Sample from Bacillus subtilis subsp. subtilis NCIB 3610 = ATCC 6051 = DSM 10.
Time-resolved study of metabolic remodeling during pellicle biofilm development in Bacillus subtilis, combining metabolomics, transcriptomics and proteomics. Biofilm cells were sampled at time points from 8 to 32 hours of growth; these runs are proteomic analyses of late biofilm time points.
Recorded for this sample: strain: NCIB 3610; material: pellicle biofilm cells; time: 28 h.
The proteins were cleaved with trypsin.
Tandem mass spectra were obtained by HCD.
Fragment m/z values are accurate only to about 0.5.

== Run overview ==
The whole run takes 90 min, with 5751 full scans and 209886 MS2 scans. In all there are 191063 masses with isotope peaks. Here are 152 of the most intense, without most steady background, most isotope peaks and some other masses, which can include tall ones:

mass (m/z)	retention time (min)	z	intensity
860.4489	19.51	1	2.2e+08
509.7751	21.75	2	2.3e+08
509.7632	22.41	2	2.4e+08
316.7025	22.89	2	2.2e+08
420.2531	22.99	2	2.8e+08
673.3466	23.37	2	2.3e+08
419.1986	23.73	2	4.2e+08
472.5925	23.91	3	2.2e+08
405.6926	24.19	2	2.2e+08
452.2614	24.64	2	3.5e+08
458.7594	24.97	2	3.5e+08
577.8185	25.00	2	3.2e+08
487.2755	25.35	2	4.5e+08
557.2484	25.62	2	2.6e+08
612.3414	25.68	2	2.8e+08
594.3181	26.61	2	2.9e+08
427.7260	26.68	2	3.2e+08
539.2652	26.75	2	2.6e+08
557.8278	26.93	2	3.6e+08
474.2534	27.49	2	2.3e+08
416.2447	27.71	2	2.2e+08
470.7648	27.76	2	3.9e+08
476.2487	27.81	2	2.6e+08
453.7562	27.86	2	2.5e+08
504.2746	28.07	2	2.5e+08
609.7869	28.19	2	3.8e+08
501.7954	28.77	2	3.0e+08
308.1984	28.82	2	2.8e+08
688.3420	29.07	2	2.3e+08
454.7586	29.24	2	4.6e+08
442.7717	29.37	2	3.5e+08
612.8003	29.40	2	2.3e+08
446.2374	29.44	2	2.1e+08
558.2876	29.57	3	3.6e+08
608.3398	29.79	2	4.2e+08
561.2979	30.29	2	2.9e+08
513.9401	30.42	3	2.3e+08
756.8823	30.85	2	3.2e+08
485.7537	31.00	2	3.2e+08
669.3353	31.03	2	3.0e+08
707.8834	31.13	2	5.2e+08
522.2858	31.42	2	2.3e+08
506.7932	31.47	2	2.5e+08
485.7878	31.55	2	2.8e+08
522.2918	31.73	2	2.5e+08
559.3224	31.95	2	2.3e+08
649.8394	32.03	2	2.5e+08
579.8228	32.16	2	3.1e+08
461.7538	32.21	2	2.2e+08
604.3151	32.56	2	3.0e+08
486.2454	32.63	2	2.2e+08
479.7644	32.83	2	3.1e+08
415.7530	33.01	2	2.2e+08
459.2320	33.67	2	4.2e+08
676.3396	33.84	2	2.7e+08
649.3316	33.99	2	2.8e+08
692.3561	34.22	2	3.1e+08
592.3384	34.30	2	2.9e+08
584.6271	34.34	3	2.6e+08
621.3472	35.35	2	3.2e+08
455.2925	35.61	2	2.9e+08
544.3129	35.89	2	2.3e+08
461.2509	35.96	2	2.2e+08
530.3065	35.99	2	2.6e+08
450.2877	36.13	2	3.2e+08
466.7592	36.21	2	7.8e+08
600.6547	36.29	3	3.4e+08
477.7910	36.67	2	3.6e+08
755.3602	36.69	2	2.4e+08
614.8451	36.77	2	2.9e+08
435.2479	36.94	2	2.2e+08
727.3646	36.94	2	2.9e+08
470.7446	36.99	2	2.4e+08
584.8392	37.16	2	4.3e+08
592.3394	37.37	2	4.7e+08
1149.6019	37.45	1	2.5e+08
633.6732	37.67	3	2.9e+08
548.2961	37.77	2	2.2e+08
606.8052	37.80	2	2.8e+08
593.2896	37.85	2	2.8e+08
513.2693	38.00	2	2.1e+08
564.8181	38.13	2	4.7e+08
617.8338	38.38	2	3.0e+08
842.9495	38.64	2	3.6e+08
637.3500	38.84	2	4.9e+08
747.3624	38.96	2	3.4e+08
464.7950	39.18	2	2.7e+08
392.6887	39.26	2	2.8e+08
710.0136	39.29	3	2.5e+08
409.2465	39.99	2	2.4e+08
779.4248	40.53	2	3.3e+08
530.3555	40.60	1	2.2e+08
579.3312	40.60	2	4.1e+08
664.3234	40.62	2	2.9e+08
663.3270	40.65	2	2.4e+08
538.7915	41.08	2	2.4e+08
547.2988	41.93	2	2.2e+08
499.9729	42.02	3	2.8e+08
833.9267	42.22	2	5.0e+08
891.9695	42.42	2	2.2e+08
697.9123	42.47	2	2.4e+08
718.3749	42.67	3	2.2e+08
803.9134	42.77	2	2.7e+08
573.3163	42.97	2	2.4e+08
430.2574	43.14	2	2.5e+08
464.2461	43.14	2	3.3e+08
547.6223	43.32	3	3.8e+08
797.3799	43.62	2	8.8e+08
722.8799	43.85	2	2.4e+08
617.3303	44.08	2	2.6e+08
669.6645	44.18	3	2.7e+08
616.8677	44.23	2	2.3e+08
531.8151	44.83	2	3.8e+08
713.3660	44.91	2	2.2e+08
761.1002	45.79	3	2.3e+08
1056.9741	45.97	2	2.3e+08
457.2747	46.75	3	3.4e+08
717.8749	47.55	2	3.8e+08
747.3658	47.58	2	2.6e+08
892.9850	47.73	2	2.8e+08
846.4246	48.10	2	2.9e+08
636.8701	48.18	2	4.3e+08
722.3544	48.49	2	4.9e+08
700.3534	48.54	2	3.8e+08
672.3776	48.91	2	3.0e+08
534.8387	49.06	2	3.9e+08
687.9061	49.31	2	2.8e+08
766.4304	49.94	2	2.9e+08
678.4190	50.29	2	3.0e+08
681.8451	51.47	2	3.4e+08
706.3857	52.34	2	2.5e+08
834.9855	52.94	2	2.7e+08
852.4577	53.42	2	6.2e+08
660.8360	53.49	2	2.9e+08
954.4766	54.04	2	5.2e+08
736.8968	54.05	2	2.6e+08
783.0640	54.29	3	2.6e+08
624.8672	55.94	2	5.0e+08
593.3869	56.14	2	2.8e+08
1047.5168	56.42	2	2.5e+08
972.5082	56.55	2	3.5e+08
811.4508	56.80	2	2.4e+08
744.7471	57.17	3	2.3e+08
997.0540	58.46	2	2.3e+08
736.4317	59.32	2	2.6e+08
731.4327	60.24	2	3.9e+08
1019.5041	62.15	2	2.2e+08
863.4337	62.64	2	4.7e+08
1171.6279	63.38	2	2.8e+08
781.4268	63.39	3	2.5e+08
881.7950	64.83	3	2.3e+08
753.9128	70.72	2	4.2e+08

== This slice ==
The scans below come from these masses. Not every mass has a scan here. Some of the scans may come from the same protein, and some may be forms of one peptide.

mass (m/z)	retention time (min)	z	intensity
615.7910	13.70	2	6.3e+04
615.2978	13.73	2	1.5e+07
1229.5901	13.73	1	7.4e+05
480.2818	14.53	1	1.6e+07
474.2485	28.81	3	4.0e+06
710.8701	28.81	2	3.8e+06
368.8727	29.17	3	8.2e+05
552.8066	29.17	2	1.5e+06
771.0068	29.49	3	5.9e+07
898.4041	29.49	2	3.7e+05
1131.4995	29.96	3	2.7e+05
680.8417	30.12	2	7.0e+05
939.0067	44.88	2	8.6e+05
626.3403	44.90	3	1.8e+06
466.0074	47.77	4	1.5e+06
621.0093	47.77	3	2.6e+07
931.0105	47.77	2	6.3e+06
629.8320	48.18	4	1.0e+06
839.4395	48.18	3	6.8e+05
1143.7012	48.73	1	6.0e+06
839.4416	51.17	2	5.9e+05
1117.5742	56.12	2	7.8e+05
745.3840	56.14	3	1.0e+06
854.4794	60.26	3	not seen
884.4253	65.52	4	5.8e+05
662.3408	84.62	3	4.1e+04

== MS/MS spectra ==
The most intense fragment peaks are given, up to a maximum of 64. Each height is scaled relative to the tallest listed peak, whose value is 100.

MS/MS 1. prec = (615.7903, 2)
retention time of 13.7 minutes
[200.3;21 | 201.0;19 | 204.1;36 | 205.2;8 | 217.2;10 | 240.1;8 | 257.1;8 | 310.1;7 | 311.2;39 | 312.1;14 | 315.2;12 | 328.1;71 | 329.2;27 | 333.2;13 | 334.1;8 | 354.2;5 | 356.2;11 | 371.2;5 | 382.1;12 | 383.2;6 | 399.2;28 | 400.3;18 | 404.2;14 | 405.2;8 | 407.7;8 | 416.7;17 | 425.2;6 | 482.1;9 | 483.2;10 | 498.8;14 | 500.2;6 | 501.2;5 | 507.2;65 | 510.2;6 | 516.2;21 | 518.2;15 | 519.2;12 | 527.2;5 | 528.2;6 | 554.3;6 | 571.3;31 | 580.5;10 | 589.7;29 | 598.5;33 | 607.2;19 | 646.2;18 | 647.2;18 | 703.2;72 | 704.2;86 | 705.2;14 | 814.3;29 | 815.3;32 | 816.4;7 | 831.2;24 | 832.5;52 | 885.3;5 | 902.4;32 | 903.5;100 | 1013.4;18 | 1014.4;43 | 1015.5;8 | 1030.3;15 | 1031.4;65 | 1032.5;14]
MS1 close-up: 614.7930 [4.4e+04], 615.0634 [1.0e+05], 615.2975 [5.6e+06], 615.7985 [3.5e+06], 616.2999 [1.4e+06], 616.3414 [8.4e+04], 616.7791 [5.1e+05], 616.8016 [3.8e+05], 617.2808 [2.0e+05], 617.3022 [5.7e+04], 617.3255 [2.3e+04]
Rank 1: AQQAQ[Deamidated]GGANAEGK
Chance of being right: 65%
Other candidates: AQQAQGGAN[Deamidated]AEGK (20%)
Positional isomers that this scan does not fully resolve.
Protein: Chaperone protein DnaK (dnaK, P17820)
Ion assignments for the first candidate: 200.3 b2, 204.1 y2, 310.1 b3-H2O, 311.2 b3-NH3, 328.1 b3, 333.2 y3, 371.2 a4, 382.1 b4-NH3, 399.2 b4, 404.2 y4, 416.7 y9^2, 510.2 b5-H2O, 516.2 y11^2, 518.2 y5, 528.2 b5, 580.5 y12^2, 646.2 y7, 703.2 y8, 832.5 y9, 885.3 y10-H2O, 903.5 y10, 1013.4 y11-H2O, 1031.4 y11, 1032.5 y11 isotope

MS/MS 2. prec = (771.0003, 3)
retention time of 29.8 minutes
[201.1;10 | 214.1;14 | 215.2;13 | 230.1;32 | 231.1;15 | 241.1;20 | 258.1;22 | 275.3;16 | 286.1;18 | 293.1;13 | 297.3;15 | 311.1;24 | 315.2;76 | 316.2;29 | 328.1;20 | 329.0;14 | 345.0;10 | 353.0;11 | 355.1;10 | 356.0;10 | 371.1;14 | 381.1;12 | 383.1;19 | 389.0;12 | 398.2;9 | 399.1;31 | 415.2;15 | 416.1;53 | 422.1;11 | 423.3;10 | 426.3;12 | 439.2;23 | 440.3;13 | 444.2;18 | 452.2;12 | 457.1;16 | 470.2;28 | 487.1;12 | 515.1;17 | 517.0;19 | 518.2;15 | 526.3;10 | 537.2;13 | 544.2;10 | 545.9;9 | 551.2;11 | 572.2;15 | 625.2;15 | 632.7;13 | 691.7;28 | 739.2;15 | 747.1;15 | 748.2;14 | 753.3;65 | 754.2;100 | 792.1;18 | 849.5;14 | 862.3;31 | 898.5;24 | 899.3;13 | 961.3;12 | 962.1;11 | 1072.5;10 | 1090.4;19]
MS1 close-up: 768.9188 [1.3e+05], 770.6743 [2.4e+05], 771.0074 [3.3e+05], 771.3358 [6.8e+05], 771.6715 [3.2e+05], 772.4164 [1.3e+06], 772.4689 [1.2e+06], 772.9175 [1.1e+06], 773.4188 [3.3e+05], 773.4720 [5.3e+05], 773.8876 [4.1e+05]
Rank 1: ADDNVVDAEYEEVN[Deamidated]DDQNKK
Chance of being right: 55%
Other candidates: ADDNVVDAEYEEVNDDQ[Deamidated]NKK (25%); ADDNVVDAEYEEVNDDQN[Deamidated]KK (15%)
Positional isomers that this scan does not fully resolve.
Protein: Chaperone protein DnaK (dnaK, P17820)
Ion assignments for the first candidate: 275.3 y2, 399.1 b4-NH3, 416.1 b4, 487.1 a5, 515.1 b5, 691.7 y11^2, 792.1 y13^2, 849.5 y14^2, 862.3 y7, 961.3 y8, 962.1 b17^2, 1090.4 y9

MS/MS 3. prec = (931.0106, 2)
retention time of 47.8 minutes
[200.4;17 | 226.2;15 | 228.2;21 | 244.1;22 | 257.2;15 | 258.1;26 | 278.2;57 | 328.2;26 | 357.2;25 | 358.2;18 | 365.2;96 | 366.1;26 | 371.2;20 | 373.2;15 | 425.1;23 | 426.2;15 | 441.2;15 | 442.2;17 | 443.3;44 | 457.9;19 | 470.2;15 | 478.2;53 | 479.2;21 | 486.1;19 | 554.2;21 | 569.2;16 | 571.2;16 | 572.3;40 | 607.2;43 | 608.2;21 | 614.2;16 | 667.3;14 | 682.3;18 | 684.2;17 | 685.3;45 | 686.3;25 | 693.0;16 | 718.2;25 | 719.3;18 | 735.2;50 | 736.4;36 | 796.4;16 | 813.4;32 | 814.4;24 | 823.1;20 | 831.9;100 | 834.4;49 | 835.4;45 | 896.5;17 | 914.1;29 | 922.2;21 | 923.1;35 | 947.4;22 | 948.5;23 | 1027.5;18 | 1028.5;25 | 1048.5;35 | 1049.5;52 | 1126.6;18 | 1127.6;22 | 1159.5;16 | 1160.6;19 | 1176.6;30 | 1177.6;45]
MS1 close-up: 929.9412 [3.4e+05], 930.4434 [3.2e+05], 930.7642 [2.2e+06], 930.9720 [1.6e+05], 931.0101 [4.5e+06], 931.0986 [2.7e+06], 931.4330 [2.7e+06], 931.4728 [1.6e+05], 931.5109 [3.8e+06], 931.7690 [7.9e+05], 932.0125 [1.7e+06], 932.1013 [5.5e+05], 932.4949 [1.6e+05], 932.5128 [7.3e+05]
Rank 1: AKKDELQTIVQELSMK
Chance of being right: 99%
Other candidates: none in contention
Protein: Chaperone protein DnaK (dnaK, P17820)
Ion assignments: 278.2 y2, 328.2 b3, 365.2 y3, 366.1 y3 isotope, 425.1 b4-H2O, 443.3 b4, 478.2 y4, 479.2 y4 isotope, 554.2 b5-H2O, 572.3 b5, 607.2 y5, 608.2 y5 isotope, 667.3 b6-H2O, 685.3 b6, 686.3 b6 isotope, 735.2 y6, 796.4 b7-NH3, 813.4 b7, 831.9 y14^2, 834.4 y7, 896.5 b8-H2O, 922.2 precursor-H2O^2, 947.4 y8, 1027.5 b9, 1048.5 y9, 1126.6 b10, 1159.5 y10-NH3, 1176.6 y10

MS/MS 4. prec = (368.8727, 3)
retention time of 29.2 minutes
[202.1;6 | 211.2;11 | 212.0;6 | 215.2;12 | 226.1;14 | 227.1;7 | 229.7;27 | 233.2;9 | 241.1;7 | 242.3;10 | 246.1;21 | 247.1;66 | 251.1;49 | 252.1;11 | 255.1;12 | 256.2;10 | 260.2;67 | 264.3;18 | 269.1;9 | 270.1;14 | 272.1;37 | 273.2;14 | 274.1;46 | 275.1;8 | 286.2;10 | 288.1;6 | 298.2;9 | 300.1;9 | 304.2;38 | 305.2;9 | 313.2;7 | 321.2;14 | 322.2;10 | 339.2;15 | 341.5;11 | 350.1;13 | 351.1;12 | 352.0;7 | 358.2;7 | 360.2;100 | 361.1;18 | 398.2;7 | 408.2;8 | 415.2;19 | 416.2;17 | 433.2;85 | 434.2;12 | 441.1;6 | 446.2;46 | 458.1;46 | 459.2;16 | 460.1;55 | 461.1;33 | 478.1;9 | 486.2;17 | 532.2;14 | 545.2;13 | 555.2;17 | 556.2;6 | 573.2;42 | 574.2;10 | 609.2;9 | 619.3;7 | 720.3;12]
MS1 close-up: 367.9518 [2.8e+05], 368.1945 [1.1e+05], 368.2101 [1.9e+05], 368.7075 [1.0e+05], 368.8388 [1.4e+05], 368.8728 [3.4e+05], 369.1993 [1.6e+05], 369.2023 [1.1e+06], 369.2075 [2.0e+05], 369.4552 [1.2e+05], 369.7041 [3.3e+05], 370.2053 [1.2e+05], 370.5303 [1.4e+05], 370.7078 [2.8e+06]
Rank 1: KPLFSVEER
Chance of being right: 99%
Other candidates: none in contention
Protein: Phosphopantetheine adenylyltransferase (coaD, O34797)
Ion assignments: 226.1 b2, 304.2 y2, 321.2 b3-H2O, 339.2 b3, 433.2 y3, 434.2 y3 isotope, 486.2 b4, 532.2 y4, 573.2 b5, 574.2 b5 isotope, 619.3 y5

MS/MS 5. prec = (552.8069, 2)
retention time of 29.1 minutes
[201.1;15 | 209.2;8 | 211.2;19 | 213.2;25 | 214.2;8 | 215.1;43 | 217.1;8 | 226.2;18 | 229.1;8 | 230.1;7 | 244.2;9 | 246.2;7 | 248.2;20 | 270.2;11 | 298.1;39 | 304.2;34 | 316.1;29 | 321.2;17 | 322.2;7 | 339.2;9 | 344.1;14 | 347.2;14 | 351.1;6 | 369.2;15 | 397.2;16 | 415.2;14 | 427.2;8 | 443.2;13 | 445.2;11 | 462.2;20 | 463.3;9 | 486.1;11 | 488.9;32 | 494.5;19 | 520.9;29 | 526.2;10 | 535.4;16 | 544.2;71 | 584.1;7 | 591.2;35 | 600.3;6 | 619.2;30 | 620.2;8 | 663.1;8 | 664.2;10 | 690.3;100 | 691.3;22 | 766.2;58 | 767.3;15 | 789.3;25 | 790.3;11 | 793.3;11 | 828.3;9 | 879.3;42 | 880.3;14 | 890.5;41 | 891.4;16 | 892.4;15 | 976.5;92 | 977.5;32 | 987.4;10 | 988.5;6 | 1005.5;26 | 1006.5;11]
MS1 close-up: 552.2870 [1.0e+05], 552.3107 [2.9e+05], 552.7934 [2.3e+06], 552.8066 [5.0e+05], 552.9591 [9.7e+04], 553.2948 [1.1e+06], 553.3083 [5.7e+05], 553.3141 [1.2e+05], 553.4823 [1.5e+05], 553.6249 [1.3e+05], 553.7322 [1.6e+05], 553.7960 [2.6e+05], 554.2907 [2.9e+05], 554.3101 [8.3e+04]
Same neutral mass as scan 4, in a different charge state and at about the same time. Shared peaks include that scan's b2, b3, b4, y2 and y5.
Rank 1: KPLFSVEER
Chance of being right: 99%
Other candidates: none in contention
Protein: Phosphopantetheine adenylyltransferase (coaD, O34797)
Ion assignments: 209.2 b2-NH3, 226.2 b2, 304.2 y2, 321.2 b3-H2O, 339.2 b3, 415.2 y3-H2O, 486.1 b4, 488.9 y8^2, 544.2 precursor-H2O^2, 619.2 y5, 620.2 y5 isotope, 766.2 y6, 767.3 y6 isotope, 879.3 y7, 880.3 y7 isotope, 976.5 y8, 977.5 y8 isotope

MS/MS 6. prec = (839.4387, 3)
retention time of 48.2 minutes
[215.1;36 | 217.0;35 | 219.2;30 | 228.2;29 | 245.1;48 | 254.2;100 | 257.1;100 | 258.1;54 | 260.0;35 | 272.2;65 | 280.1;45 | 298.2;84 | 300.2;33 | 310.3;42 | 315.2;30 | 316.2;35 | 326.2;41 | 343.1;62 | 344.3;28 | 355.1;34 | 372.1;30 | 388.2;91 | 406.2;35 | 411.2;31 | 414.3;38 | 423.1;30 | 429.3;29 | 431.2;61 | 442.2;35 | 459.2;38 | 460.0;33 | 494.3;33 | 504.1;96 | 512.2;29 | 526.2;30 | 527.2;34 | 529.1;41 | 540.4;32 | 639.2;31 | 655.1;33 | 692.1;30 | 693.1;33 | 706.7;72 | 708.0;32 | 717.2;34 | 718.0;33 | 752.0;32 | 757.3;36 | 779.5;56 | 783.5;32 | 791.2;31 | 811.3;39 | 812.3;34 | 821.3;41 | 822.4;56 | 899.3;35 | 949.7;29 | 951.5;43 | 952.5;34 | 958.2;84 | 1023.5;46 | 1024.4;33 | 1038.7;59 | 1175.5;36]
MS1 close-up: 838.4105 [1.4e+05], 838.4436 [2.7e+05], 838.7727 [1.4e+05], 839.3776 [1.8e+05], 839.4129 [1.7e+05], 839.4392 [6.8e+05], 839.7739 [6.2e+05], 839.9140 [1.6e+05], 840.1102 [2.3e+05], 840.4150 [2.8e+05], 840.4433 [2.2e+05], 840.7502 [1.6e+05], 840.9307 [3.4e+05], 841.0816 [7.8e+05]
Rank 1: ASIAVC[Carbamidomethyl]PGSFDPVTYGHLDIIKR
Chance of being right: 90%
Other candidates: none in contention
Protein: Phosphopantetheine adenylyltransferase (coaD, O34797)
Ion assignments: 272.2 b3, 315.2 a4, 343.1 b4, 442.2 b5, 512.2 y4-NH3, 529.1 y4, 639.2 y17^3, 706.7 y12^2, 757.3 y6, 783.5 b15^2, 951.5 y8, 958.2 y17^2

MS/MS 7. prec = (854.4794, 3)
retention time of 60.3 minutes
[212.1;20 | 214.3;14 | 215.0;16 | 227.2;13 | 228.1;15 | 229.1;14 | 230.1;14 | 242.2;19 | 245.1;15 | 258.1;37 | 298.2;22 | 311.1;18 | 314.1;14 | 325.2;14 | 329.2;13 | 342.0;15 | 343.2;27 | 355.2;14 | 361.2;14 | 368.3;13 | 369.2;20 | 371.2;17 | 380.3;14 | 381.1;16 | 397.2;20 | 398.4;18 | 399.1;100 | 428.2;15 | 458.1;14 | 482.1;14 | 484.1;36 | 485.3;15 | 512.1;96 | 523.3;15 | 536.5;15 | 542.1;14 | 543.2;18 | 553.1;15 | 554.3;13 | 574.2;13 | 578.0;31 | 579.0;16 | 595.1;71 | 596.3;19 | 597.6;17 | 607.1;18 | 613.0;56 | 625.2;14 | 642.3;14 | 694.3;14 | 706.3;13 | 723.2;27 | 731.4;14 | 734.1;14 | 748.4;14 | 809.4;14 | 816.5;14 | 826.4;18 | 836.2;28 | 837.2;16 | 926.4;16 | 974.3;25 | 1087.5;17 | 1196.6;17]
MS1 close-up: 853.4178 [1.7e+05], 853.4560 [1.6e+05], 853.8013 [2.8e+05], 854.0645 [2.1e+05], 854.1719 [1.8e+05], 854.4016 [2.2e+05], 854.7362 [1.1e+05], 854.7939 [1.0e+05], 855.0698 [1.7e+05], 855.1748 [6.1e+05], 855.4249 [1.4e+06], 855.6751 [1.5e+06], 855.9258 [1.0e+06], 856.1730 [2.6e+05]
Rank 1: not identified

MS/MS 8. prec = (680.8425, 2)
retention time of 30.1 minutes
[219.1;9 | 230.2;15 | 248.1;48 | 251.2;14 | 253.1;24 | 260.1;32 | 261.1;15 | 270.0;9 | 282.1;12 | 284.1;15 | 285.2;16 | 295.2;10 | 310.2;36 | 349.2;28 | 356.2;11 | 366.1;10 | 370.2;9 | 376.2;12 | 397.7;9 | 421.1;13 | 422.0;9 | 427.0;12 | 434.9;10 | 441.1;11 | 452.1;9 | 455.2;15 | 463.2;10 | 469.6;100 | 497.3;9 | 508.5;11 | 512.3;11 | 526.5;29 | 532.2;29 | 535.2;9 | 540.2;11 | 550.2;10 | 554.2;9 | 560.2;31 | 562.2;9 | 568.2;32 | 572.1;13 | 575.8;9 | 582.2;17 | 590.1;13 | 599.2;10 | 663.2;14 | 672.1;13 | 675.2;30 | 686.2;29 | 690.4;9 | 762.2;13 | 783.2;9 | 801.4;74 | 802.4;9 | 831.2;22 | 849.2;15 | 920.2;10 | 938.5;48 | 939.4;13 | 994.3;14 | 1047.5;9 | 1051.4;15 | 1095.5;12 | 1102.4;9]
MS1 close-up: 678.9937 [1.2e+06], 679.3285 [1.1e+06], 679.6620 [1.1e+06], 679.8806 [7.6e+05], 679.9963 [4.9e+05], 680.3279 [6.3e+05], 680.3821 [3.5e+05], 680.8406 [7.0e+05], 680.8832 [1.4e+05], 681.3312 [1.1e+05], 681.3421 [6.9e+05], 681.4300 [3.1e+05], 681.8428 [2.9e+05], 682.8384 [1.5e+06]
Rank 1: [Gln->pyro-Glu]-QVVLHDSSYTTK
Chance of being right: 99%
Other candidates: none in contention
Protein: Flagellar assembly factor FliW (fliW, P96503)
Ion assignments: 248.1 y2, 282.1 a3, 310.2 b3, 349.2 y3, 469.6 y8^2, 512.3 y4, 526.5 y9^2, 532.2 a5, 560.2 b5, 575.8 y10^2, 582.2 y5-NH3, 599.2 y5, 672.1 precursor-H2O^2, 675.2 b6, 686.2 y6, 762.2 b7, 801.4 y7, 802.4 y7 isotope, 831.2 b8-H2O, 849.2 b8, 938.5 y8, 939.4 y8 isotope, 994.3 b9-H2O, 1051.4 y9, 1095.5 b10-H2O

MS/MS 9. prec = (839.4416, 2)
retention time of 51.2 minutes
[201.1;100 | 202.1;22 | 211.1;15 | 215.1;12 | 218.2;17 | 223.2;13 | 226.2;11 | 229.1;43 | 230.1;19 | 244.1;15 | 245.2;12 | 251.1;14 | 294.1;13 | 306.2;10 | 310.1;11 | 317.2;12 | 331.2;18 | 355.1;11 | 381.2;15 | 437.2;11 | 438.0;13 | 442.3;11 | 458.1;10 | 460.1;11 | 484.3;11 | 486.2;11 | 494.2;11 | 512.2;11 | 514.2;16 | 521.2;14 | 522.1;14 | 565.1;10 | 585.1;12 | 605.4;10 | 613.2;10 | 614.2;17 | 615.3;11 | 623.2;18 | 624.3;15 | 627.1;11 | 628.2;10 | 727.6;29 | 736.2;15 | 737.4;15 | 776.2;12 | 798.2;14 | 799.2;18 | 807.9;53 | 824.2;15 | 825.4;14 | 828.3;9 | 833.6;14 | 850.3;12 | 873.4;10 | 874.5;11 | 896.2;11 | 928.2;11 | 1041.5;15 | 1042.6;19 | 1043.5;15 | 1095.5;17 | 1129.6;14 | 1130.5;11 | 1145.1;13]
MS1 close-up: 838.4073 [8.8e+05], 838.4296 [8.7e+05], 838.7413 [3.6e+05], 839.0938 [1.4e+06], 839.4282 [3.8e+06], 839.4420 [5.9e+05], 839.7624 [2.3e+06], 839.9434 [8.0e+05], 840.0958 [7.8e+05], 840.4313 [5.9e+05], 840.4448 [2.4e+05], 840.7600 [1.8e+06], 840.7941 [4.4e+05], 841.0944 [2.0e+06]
Rank 1: KDELQTIVQELSM[Oxidation]K
Chance of being right: 90%
Other candidates: none in contention
Protein: Chaperone protein DnaK (dnaK, P17820)
Ion assignments: 226.2 b2-H2O, 244.1 b2, 294.1 y2, 355.1 b3-H2O, 381.2 y3, 458.1 a4, 486.2 b4, 494.2 y4, 614.2 b5, 623.2 y5, 828.3 b7, 850.3 y7

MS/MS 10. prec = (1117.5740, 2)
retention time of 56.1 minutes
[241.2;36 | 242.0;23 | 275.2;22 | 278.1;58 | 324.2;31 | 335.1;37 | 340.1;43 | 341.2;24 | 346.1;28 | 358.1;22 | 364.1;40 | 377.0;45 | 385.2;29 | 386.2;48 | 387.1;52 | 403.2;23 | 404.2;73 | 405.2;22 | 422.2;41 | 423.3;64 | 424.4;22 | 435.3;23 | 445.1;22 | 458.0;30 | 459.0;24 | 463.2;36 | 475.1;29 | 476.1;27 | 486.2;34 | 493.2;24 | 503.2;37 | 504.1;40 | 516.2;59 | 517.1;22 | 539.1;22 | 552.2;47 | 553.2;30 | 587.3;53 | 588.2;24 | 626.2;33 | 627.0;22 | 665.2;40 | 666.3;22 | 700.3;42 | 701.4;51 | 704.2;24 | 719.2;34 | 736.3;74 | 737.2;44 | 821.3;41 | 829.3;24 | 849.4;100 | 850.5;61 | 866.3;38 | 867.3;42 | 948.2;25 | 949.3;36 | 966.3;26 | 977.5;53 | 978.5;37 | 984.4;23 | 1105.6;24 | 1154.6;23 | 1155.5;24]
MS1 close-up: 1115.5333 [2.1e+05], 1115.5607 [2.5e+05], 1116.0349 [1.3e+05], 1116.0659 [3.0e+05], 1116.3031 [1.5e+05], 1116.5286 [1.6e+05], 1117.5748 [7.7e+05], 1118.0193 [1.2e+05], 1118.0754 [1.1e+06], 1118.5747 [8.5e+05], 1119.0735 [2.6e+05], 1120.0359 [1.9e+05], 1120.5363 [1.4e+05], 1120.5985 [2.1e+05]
Rank 1: YNGSVSEFVPPEVELALQQK
Chance of being right: 99%
Other candidates: none in contention
Protein: Phosphopantetheine adenylyltransferase (coaD, O34797)
Ion assignments: 275.2 y2, 278.1 b2, 335.1 b3, 385.2 y3-H2O, 403.2 y3, 422.2 b4, 493.2 a5, 503.2 b5-H2O, 504.1 b5-NH3, 516.2 y4, 517.1 y4 isotope, 587.3 y5, 588.2 y5 isotope, 626.2 y11^2, 700.3 y6, 719.2 b7-H2O, 829.3 y7, 866.3 b8-H2O, 867.3 b8-NH3, 966.3 b9-NH3, 1154.6 y10

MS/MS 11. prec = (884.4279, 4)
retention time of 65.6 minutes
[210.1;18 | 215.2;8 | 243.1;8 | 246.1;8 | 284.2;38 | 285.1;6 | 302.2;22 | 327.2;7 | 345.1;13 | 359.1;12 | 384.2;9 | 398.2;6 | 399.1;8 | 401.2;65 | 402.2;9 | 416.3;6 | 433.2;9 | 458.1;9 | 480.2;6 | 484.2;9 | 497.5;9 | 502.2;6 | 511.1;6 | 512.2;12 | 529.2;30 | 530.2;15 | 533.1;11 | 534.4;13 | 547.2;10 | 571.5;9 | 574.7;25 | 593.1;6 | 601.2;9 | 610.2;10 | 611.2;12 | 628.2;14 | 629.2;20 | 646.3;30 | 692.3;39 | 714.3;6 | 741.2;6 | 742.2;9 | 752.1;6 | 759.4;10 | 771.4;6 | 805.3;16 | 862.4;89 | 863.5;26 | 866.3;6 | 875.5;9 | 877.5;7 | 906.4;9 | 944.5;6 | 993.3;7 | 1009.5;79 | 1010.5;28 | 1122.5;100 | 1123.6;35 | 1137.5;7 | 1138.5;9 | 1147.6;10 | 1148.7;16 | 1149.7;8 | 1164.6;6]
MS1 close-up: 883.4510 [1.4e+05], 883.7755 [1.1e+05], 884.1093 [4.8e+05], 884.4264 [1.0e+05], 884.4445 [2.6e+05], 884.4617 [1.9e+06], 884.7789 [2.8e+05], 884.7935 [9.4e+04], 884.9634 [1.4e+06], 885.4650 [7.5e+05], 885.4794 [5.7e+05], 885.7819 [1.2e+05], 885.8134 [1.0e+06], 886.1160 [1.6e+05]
Rank 1: unknown

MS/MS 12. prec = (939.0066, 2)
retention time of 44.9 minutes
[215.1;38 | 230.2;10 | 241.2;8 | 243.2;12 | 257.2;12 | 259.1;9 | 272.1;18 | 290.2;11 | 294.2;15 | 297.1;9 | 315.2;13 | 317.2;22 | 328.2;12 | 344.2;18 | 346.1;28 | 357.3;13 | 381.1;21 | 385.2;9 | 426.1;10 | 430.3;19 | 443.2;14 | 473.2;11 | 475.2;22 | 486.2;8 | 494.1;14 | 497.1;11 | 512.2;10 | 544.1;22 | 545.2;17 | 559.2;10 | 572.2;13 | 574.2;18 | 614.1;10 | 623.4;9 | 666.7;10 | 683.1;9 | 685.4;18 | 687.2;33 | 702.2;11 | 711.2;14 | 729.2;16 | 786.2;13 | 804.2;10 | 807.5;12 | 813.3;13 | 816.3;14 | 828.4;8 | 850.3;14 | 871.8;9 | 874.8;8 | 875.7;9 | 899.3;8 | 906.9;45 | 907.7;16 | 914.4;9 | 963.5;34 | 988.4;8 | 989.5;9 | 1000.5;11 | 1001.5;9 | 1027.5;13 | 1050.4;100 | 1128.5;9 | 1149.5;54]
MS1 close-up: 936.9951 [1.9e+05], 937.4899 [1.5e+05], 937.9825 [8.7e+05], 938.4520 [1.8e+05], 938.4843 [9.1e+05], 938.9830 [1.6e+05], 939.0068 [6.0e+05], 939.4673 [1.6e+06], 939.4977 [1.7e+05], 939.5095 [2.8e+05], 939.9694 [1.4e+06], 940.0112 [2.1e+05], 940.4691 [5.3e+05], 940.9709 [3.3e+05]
Compared with scan 3, the neutral mass is about 15.99 Da heavier. Shared peaks include scan 3's b3, b4, b5, b6, b7 and b9. Moved by the same mass: scan 3's y2 to 294.2, y3 to 381.1, y4 to 494.1, y5 to 623.4, y7 to 850.3.
Rank 1: AKKDELQTIVQELSM[Oxidation]K
Chance of being right: 99%
Other candidates: none in contention
Protein: Chaperone protein DnaK (dnaK, P17820)
Ion assignments: 294.2 y2, 328.2 b3, 381.1 y3, 426.1 b4-NH3, 443.2 b4, 494.1 y4, 572.2 b5, 623.4 y5, 685.4 b6, 813.3 b7, 850.3 y7, 914.4 b8, 963.5 y8, 1027.5 b9

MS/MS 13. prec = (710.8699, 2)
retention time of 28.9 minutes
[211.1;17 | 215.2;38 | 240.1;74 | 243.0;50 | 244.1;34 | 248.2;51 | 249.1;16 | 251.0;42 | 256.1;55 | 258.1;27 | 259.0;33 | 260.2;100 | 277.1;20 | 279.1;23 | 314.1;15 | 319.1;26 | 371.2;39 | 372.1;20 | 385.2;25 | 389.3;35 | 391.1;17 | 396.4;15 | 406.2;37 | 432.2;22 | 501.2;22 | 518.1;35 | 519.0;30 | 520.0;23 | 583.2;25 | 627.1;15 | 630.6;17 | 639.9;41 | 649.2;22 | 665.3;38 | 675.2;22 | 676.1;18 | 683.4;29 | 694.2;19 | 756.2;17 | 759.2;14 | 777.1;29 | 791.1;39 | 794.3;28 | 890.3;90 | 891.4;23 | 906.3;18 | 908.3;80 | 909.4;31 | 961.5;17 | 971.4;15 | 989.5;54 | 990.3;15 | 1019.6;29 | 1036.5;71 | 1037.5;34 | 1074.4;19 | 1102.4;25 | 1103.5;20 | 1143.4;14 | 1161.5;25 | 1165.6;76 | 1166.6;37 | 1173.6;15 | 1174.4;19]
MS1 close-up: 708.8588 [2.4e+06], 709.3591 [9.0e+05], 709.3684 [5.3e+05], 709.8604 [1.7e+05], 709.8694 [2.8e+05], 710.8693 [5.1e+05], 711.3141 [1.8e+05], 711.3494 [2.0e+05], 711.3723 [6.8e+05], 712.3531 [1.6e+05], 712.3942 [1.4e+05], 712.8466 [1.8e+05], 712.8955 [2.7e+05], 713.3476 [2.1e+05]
Rank 1: AAIEKNEFEEIK
Chance of being right: 99%
Other candidates: none in contention
Protein: Chaperone protein DnaK (dnaK, P17820)
Ion assignments: 256.1 b3, 260.2 y2, 385.2 b4, 389.3 y3, 501.2 y4-NH3, 518.1 y4, 583.2 y9^2, 639.9 y10^2, 665.3 y5, 675.2 y11^2, 756.2 b7, 794.3 y6, 908.3 y7, 909.4 y7 isotope, 1036.5 y8, 1037.5 y8 isotope, 1143.4 b10-H2O, 1161.5 b10, 1165.6 y9, 1166.6 y9 isotope

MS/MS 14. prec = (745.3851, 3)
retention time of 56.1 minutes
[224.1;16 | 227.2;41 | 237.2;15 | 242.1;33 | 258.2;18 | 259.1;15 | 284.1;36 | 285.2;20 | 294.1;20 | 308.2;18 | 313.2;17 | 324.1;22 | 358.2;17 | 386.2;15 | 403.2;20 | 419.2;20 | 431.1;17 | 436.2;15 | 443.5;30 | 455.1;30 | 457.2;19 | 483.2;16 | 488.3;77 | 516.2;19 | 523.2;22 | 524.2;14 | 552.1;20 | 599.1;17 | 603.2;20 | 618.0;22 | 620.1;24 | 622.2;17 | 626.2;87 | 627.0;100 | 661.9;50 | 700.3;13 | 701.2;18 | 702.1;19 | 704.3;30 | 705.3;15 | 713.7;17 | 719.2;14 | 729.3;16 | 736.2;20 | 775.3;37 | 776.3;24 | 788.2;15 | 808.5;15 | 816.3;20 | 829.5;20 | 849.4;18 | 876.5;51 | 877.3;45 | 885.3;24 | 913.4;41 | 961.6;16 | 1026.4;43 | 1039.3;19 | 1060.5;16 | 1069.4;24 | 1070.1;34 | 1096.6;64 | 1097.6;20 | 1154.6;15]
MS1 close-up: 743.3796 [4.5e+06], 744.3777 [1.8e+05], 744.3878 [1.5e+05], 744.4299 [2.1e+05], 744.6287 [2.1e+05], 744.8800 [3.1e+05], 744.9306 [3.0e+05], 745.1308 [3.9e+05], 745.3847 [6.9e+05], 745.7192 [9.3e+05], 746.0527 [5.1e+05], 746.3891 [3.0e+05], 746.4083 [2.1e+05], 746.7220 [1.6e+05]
The same neutral mass as scan 10, at another charge and at about the same time. The peaks in common include scan 10's y3, y4, y6, y7, y10 and y11^2.
Rank 1: YNGSVSEFVPPEVELALQQK
Chance of being right: 90%
Other candidates: none in contention
Protein: Phosphopantetheine adenylyltransferase (coaD, O34797)
Ion assignments: 258.2 y2-NH3, 294.1 y5^2, 386.2 y3-NH3, 403.2 y3, 516.2 y4, 626.2 y11^2, 700.3 y6, 719.2 b7-H2O, 829.5 y7, 1154.6 y10

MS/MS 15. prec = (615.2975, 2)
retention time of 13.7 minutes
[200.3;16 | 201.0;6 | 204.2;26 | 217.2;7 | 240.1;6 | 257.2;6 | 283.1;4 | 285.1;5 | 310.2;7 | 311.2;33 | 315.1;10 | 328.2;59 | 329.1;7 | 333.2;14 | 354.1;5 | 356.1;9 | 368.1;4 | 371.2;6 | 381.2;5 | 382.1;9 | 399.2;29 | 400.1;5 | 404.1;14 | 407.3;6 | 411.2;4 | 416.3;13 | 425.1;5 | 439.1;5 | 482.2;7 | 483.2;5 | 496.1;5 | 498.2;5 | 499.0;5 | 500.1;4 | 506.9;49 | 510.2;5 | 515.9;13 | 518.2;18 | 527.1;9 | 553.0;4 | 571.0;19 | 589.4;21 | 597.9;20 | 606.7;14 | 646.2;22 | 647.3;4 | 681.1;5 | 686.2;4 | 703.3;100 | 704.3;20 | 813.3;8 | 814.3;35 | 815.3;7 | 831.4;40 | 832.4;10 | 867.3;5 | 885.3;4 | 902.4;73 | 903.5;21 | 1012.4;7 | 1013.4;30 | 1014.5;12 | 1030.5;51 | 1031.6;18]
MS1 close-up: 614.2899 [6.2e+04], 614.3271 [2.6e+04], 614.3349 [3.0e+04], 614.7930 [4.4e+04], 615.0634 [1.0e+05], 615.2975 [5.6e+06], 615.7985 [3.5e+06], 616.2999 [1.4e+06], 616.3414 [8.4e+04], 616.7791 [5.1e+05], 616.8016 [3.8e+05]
Rank 1: AQQAQGGANAEGK
Chance of being right: 99%
Other candidates: none in contention
Protein: Chaperone protein DnaK (dnaK, P17820)
Ion assignments: 204.2 y2, 310.2 b3-H2O, 315.1 y3-H2O, 328.2 b3, 333.2 y3, 371.2 a4, 381.2 b4-H2O, 382.1 b4-NH3, 399.2 b4, 400.1 b4 isotope, 404.1 y4, 416.3 y9^2, 506.9 y11-H2O^2, 510.2 b5-NH3, 515.9 y11^2, 518.2 y5, 527.1 b5, 571.0 y12-H2O^2, 589.4 y6, 646.2 y7, 647.3 y7 isotope, 686.2 y8-NH3, 703.3 y8, 704.3 y8 isotope, 813.3 y9-H2O, 831.4 y9, 832.4 y9 isotope, 885.3 y10-NH3, 902.4 y10, 903.5 y10 isotope, 1012.4 y11-H2O, 1013.4 y11-NH3, 1014.5 y11-NH3 isotope, 1030.5 y11, 1031.6 y11 isotope

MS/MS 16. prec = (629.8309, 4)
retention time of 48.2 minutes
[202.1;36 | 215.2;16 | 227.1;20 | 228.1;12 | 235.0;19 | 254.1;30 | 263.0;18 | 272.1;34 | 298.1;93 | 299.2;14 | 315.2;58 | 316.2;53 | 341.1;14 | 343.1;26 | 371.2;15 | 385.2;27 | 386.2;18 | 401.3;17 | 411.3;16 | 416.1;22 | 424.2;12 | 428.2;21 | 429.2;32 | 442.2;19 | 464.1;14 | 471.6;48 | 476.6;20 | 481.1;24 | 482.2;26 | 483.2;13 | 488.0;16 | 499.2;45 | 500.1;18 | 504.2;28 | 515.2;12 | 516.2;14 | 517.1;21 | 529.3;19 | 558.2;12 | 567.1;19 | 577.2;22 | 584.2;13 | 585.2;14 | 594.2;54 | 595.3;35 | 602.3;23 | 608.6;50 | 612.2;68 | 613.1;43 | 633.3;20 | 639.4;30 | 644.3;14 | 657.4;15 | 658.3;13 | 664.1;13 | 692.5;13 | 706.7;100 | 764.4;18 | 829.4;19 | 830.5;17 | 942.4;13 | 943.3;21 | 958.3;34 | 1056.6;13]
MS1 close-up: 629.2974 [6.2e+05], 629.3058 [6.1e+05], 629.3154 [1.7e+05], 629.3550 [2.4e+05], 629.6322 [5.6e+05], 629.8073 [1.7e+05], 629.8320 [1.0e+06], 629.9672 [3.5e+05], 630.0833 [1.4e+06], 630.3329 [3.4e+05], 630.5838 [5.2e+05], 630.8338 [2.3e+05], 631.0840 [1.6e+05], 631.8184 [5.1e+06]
Same neutral mass as scan 6, in a different charge state and at about the same time. The peaks in common include scan 6's b3, b4, b5, y4, y12^2 and y17^2.
Rank 1: ASIAVC[Carbamidomethyl]PGSFDPVTYGHLDIIKR
Chance of being right: 99%
Other candidates: none in contention
Protein: Phosphopantetheine adenylyltransferase (coaD, O34797)
Ion assignments: 254.1 b3-H2O, 272.1 b3, 343.1 b4, 416.1 y3, 424.2 b5-H2O, 442.2 b5, 471.6 y12^3, 529.3 y4, 584.2 b6-H2O, 602.3 b6, 608.6 y10^2, 644.3 y5, 706.7 y12^2, 764.4 y13^2, 958.3 y17^2

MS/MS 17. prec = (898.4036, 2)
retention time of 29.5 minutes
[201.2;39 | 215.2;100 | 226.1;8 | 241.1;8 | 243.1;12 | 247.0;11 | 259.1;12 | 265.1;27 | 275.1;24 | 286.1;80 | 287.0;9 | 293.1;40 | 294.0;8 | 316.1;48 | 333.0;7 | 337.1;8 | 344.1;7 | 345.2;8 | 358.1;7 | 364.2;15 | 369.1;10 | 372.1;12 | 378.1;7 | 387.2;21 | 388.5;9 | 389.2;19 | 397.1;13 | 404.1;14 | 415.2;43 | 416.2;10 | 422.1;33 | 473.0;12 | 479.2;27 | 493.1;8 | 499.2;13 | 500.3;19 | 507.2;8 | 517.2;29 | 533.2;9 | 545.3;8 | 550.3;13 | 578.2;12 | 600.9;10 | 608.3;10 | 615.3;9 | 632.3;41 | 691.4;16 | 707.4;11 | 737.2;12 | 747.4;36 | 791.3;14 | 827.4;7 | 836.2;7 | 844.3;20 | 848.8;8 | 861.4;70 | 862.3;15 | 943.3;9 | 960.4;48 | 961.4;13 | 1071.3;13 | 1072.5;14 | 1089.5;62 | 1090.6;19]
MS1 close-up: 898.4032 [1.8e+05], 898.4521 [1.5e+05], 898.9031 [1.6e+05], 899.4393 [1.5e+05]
Rank 1: VDAEYEEVNDDQNKK
Chance of being right: 99%
Other candidates: none in contention
Protein: Chaperone protein DnaK (dnaK, P17820)
Ion assignments: 215.2 b2, 275.1 y2, 286.1 b3, 387.2 a4, 389.2 y3, 397.1 b4-H2O, 415.2 b4, 416.2 b4 isotope, 499.2 y4-H2O, 517.2 y4, 545.3 y9^2, 578.2 b5, 615.3 y5-NH3, 632.3 y5, 691.4 y11^2, 707.4 b6, 747.4 y6, 791.3 y13^2, 836.2 b7, 844.3 y7-NH3, 848.8 y14^2, 861.4 y7, 862.3 y7 isotope, 960.4 y8, 961.4 y8 isotope, 1072.5 y9-NH3, 1089.5 y9, 1090.6 y9 isotope

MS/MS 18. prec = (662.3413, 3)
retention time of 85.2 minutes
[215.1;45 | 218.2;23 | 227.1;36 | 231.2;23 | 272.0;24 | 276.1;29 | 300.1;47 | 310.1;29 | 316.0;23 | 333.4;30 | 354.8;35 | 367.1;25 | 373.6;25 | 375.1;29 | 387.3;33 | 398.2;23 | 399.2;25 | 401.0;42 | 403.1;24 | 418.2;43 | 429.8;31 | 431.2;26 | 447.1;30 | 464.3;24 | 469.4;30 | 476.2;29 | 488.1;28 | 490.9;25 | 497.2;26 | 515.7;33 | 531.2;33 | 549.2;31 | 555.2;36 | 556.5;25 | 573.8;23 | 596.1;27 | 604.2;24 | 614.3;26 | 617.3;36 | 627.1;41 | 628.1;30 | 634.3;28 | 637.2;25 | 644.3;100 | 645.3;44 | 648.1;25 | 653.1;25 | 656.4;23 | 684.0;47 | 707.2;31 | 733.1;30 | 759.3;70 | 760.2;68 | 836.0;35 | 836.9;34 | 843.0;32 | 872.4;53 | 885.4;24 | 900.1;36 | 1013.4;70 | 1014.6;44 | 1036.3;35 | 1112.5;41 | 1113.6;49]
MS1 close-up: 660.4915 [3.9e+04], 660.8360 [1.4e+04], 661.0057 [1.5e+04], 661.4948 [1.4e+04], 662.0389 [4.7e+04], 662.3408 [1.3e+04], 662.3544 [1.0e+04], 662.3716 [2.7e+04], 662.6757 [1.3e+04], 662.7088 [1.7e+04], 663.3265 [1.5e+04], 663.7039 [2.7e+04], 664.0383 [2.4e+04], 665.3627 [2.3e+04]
Rank 1: not identified

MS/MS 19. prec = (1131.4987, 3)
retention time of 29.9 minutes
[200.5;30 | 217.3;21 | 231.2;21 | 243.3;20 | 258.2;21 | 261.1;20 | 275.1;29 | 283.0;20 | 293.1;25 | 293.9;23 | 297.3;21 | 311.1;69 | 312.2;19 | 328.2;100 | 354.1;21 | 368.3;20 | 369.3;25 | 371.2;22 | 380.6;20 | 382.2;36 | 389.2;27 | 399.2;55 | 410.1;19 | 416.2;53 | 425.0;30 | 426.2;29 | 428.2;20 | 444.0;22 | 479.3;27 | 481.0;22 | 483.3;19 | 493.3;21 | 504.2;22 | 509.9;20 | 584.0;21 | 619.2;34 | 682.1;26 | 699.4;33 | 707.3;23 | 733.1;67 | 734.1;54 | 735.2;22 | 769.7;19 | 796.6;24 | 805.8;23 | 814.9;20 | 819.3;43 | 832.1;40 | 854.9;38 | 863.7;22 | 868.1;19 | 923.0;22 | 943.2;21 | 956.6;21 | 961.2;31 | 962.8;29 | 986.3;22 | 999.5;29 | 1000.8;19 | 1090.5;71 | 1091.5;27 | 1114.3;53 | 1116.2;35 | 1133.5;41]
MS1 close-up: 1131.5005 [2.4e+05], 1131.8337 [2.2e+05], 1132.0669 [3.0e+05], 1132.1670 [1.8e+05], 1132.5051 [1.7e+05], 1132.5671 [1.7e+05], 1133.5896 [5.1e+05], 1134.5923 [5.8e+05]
Rank 1: AQQAQGGANAEGKADDNVVDAEYEEVNDDQNK
Chance of being right: 90%
Other candidates: none in contention
Protein: Chaperone protein DnaK (dnaK, P17820)
Ion assignments: 261.1 y2, 311.1 b3-NH3, 328.2 b3, 371.2 y3-H2O or a4, 382.2 b4-NH3, 389.2 y3, 399.2 b4, 504.2 y4, 619.2 y5, 699.4 b15^2, 733.1 y6, 832.1 y7, 863.7 b18^2, 1090.5 y9

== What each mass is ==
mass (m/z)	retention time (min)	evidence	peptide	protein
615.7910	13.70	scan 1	AQQAQ[Deamidated]GGANAEGK (site uncertain)	dnaK
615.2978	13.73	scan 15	AQQAQGGANAEGK	dnaK
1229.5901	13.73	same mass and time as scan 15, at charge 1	AQQAQGGANAEGK	dnaK
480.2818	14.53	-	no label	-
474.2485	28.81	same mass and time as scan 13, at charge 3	AAIEKNEFEEIK	dnaK
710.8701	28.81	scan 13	AAIEKNEFEEIK	dnaK
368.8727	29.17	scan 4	KPLFSVEER	coaD
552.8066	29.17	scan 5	KPLFSVEER	coaD
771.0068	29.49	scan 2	ADDNVVDAEYEEVN[Deamidated]DDQNKK (site uncertain)	dnaK
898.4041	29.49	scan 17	VDAEYEEVNDDQNKK	dnaK
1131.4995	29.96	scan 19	AQQAQGGANAEGKADDNVVDAEYEEVNDDQNK	dnaK
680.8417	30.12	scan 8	[Gln->pyro-Glu]-QVVLHDSSYTTK	fliW
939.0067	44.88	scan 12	AKKDELQTIVQELSM[Oxidation]K	dnaK
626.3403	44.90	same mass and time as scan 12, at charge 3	AKKDELQTIVQELSM[Oxidation]K	dnaK
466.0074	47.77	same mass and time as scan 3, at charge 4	AKKDELQTIVQELSMK	dnaK
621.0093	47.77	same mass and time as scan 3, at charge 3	AKKDELQTIVQELSMK	dnaK
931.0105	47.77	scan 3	AKKDELQTIVQELSMK	dnaK
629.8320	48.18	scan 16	ASIAVC[Carbamidomethyl]PGSFDPVTYGHLDIIKR	coaD
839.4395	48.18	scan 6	ASIAVC[Carbamidomethyl]PGSFDPVTYGHLDIIKR	coaD
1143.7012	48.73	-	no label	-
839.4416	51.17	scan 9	KDELQTIVQELSM[Oxidation]K	dnaK
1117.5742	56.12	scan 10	YNGSVSEFVPPEVELALQQK	coaD
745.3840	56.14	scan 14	YNGSVSEFVPPEVELALQQK	coaD
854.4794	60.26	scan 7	no label	-
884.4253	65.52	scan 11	no label	-
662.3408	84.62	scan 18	no label	-

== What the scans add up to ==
- Scans 1, 2, 3, 9, 12, 13, 15, 17 and 19: 7 peptides of Chaperone protein DnaK (dnaK, P17820). These scans cover residues 544-571 and 579-611 of its 611 residues.
- Scans 4, 5, 6, 10, 14 and 16: 3 peptides of Phosphopantetheine adenylyltransferase (coaD, O34797). These scans cover residues 2-24, 43-51 and 138-157 of its 161 residues.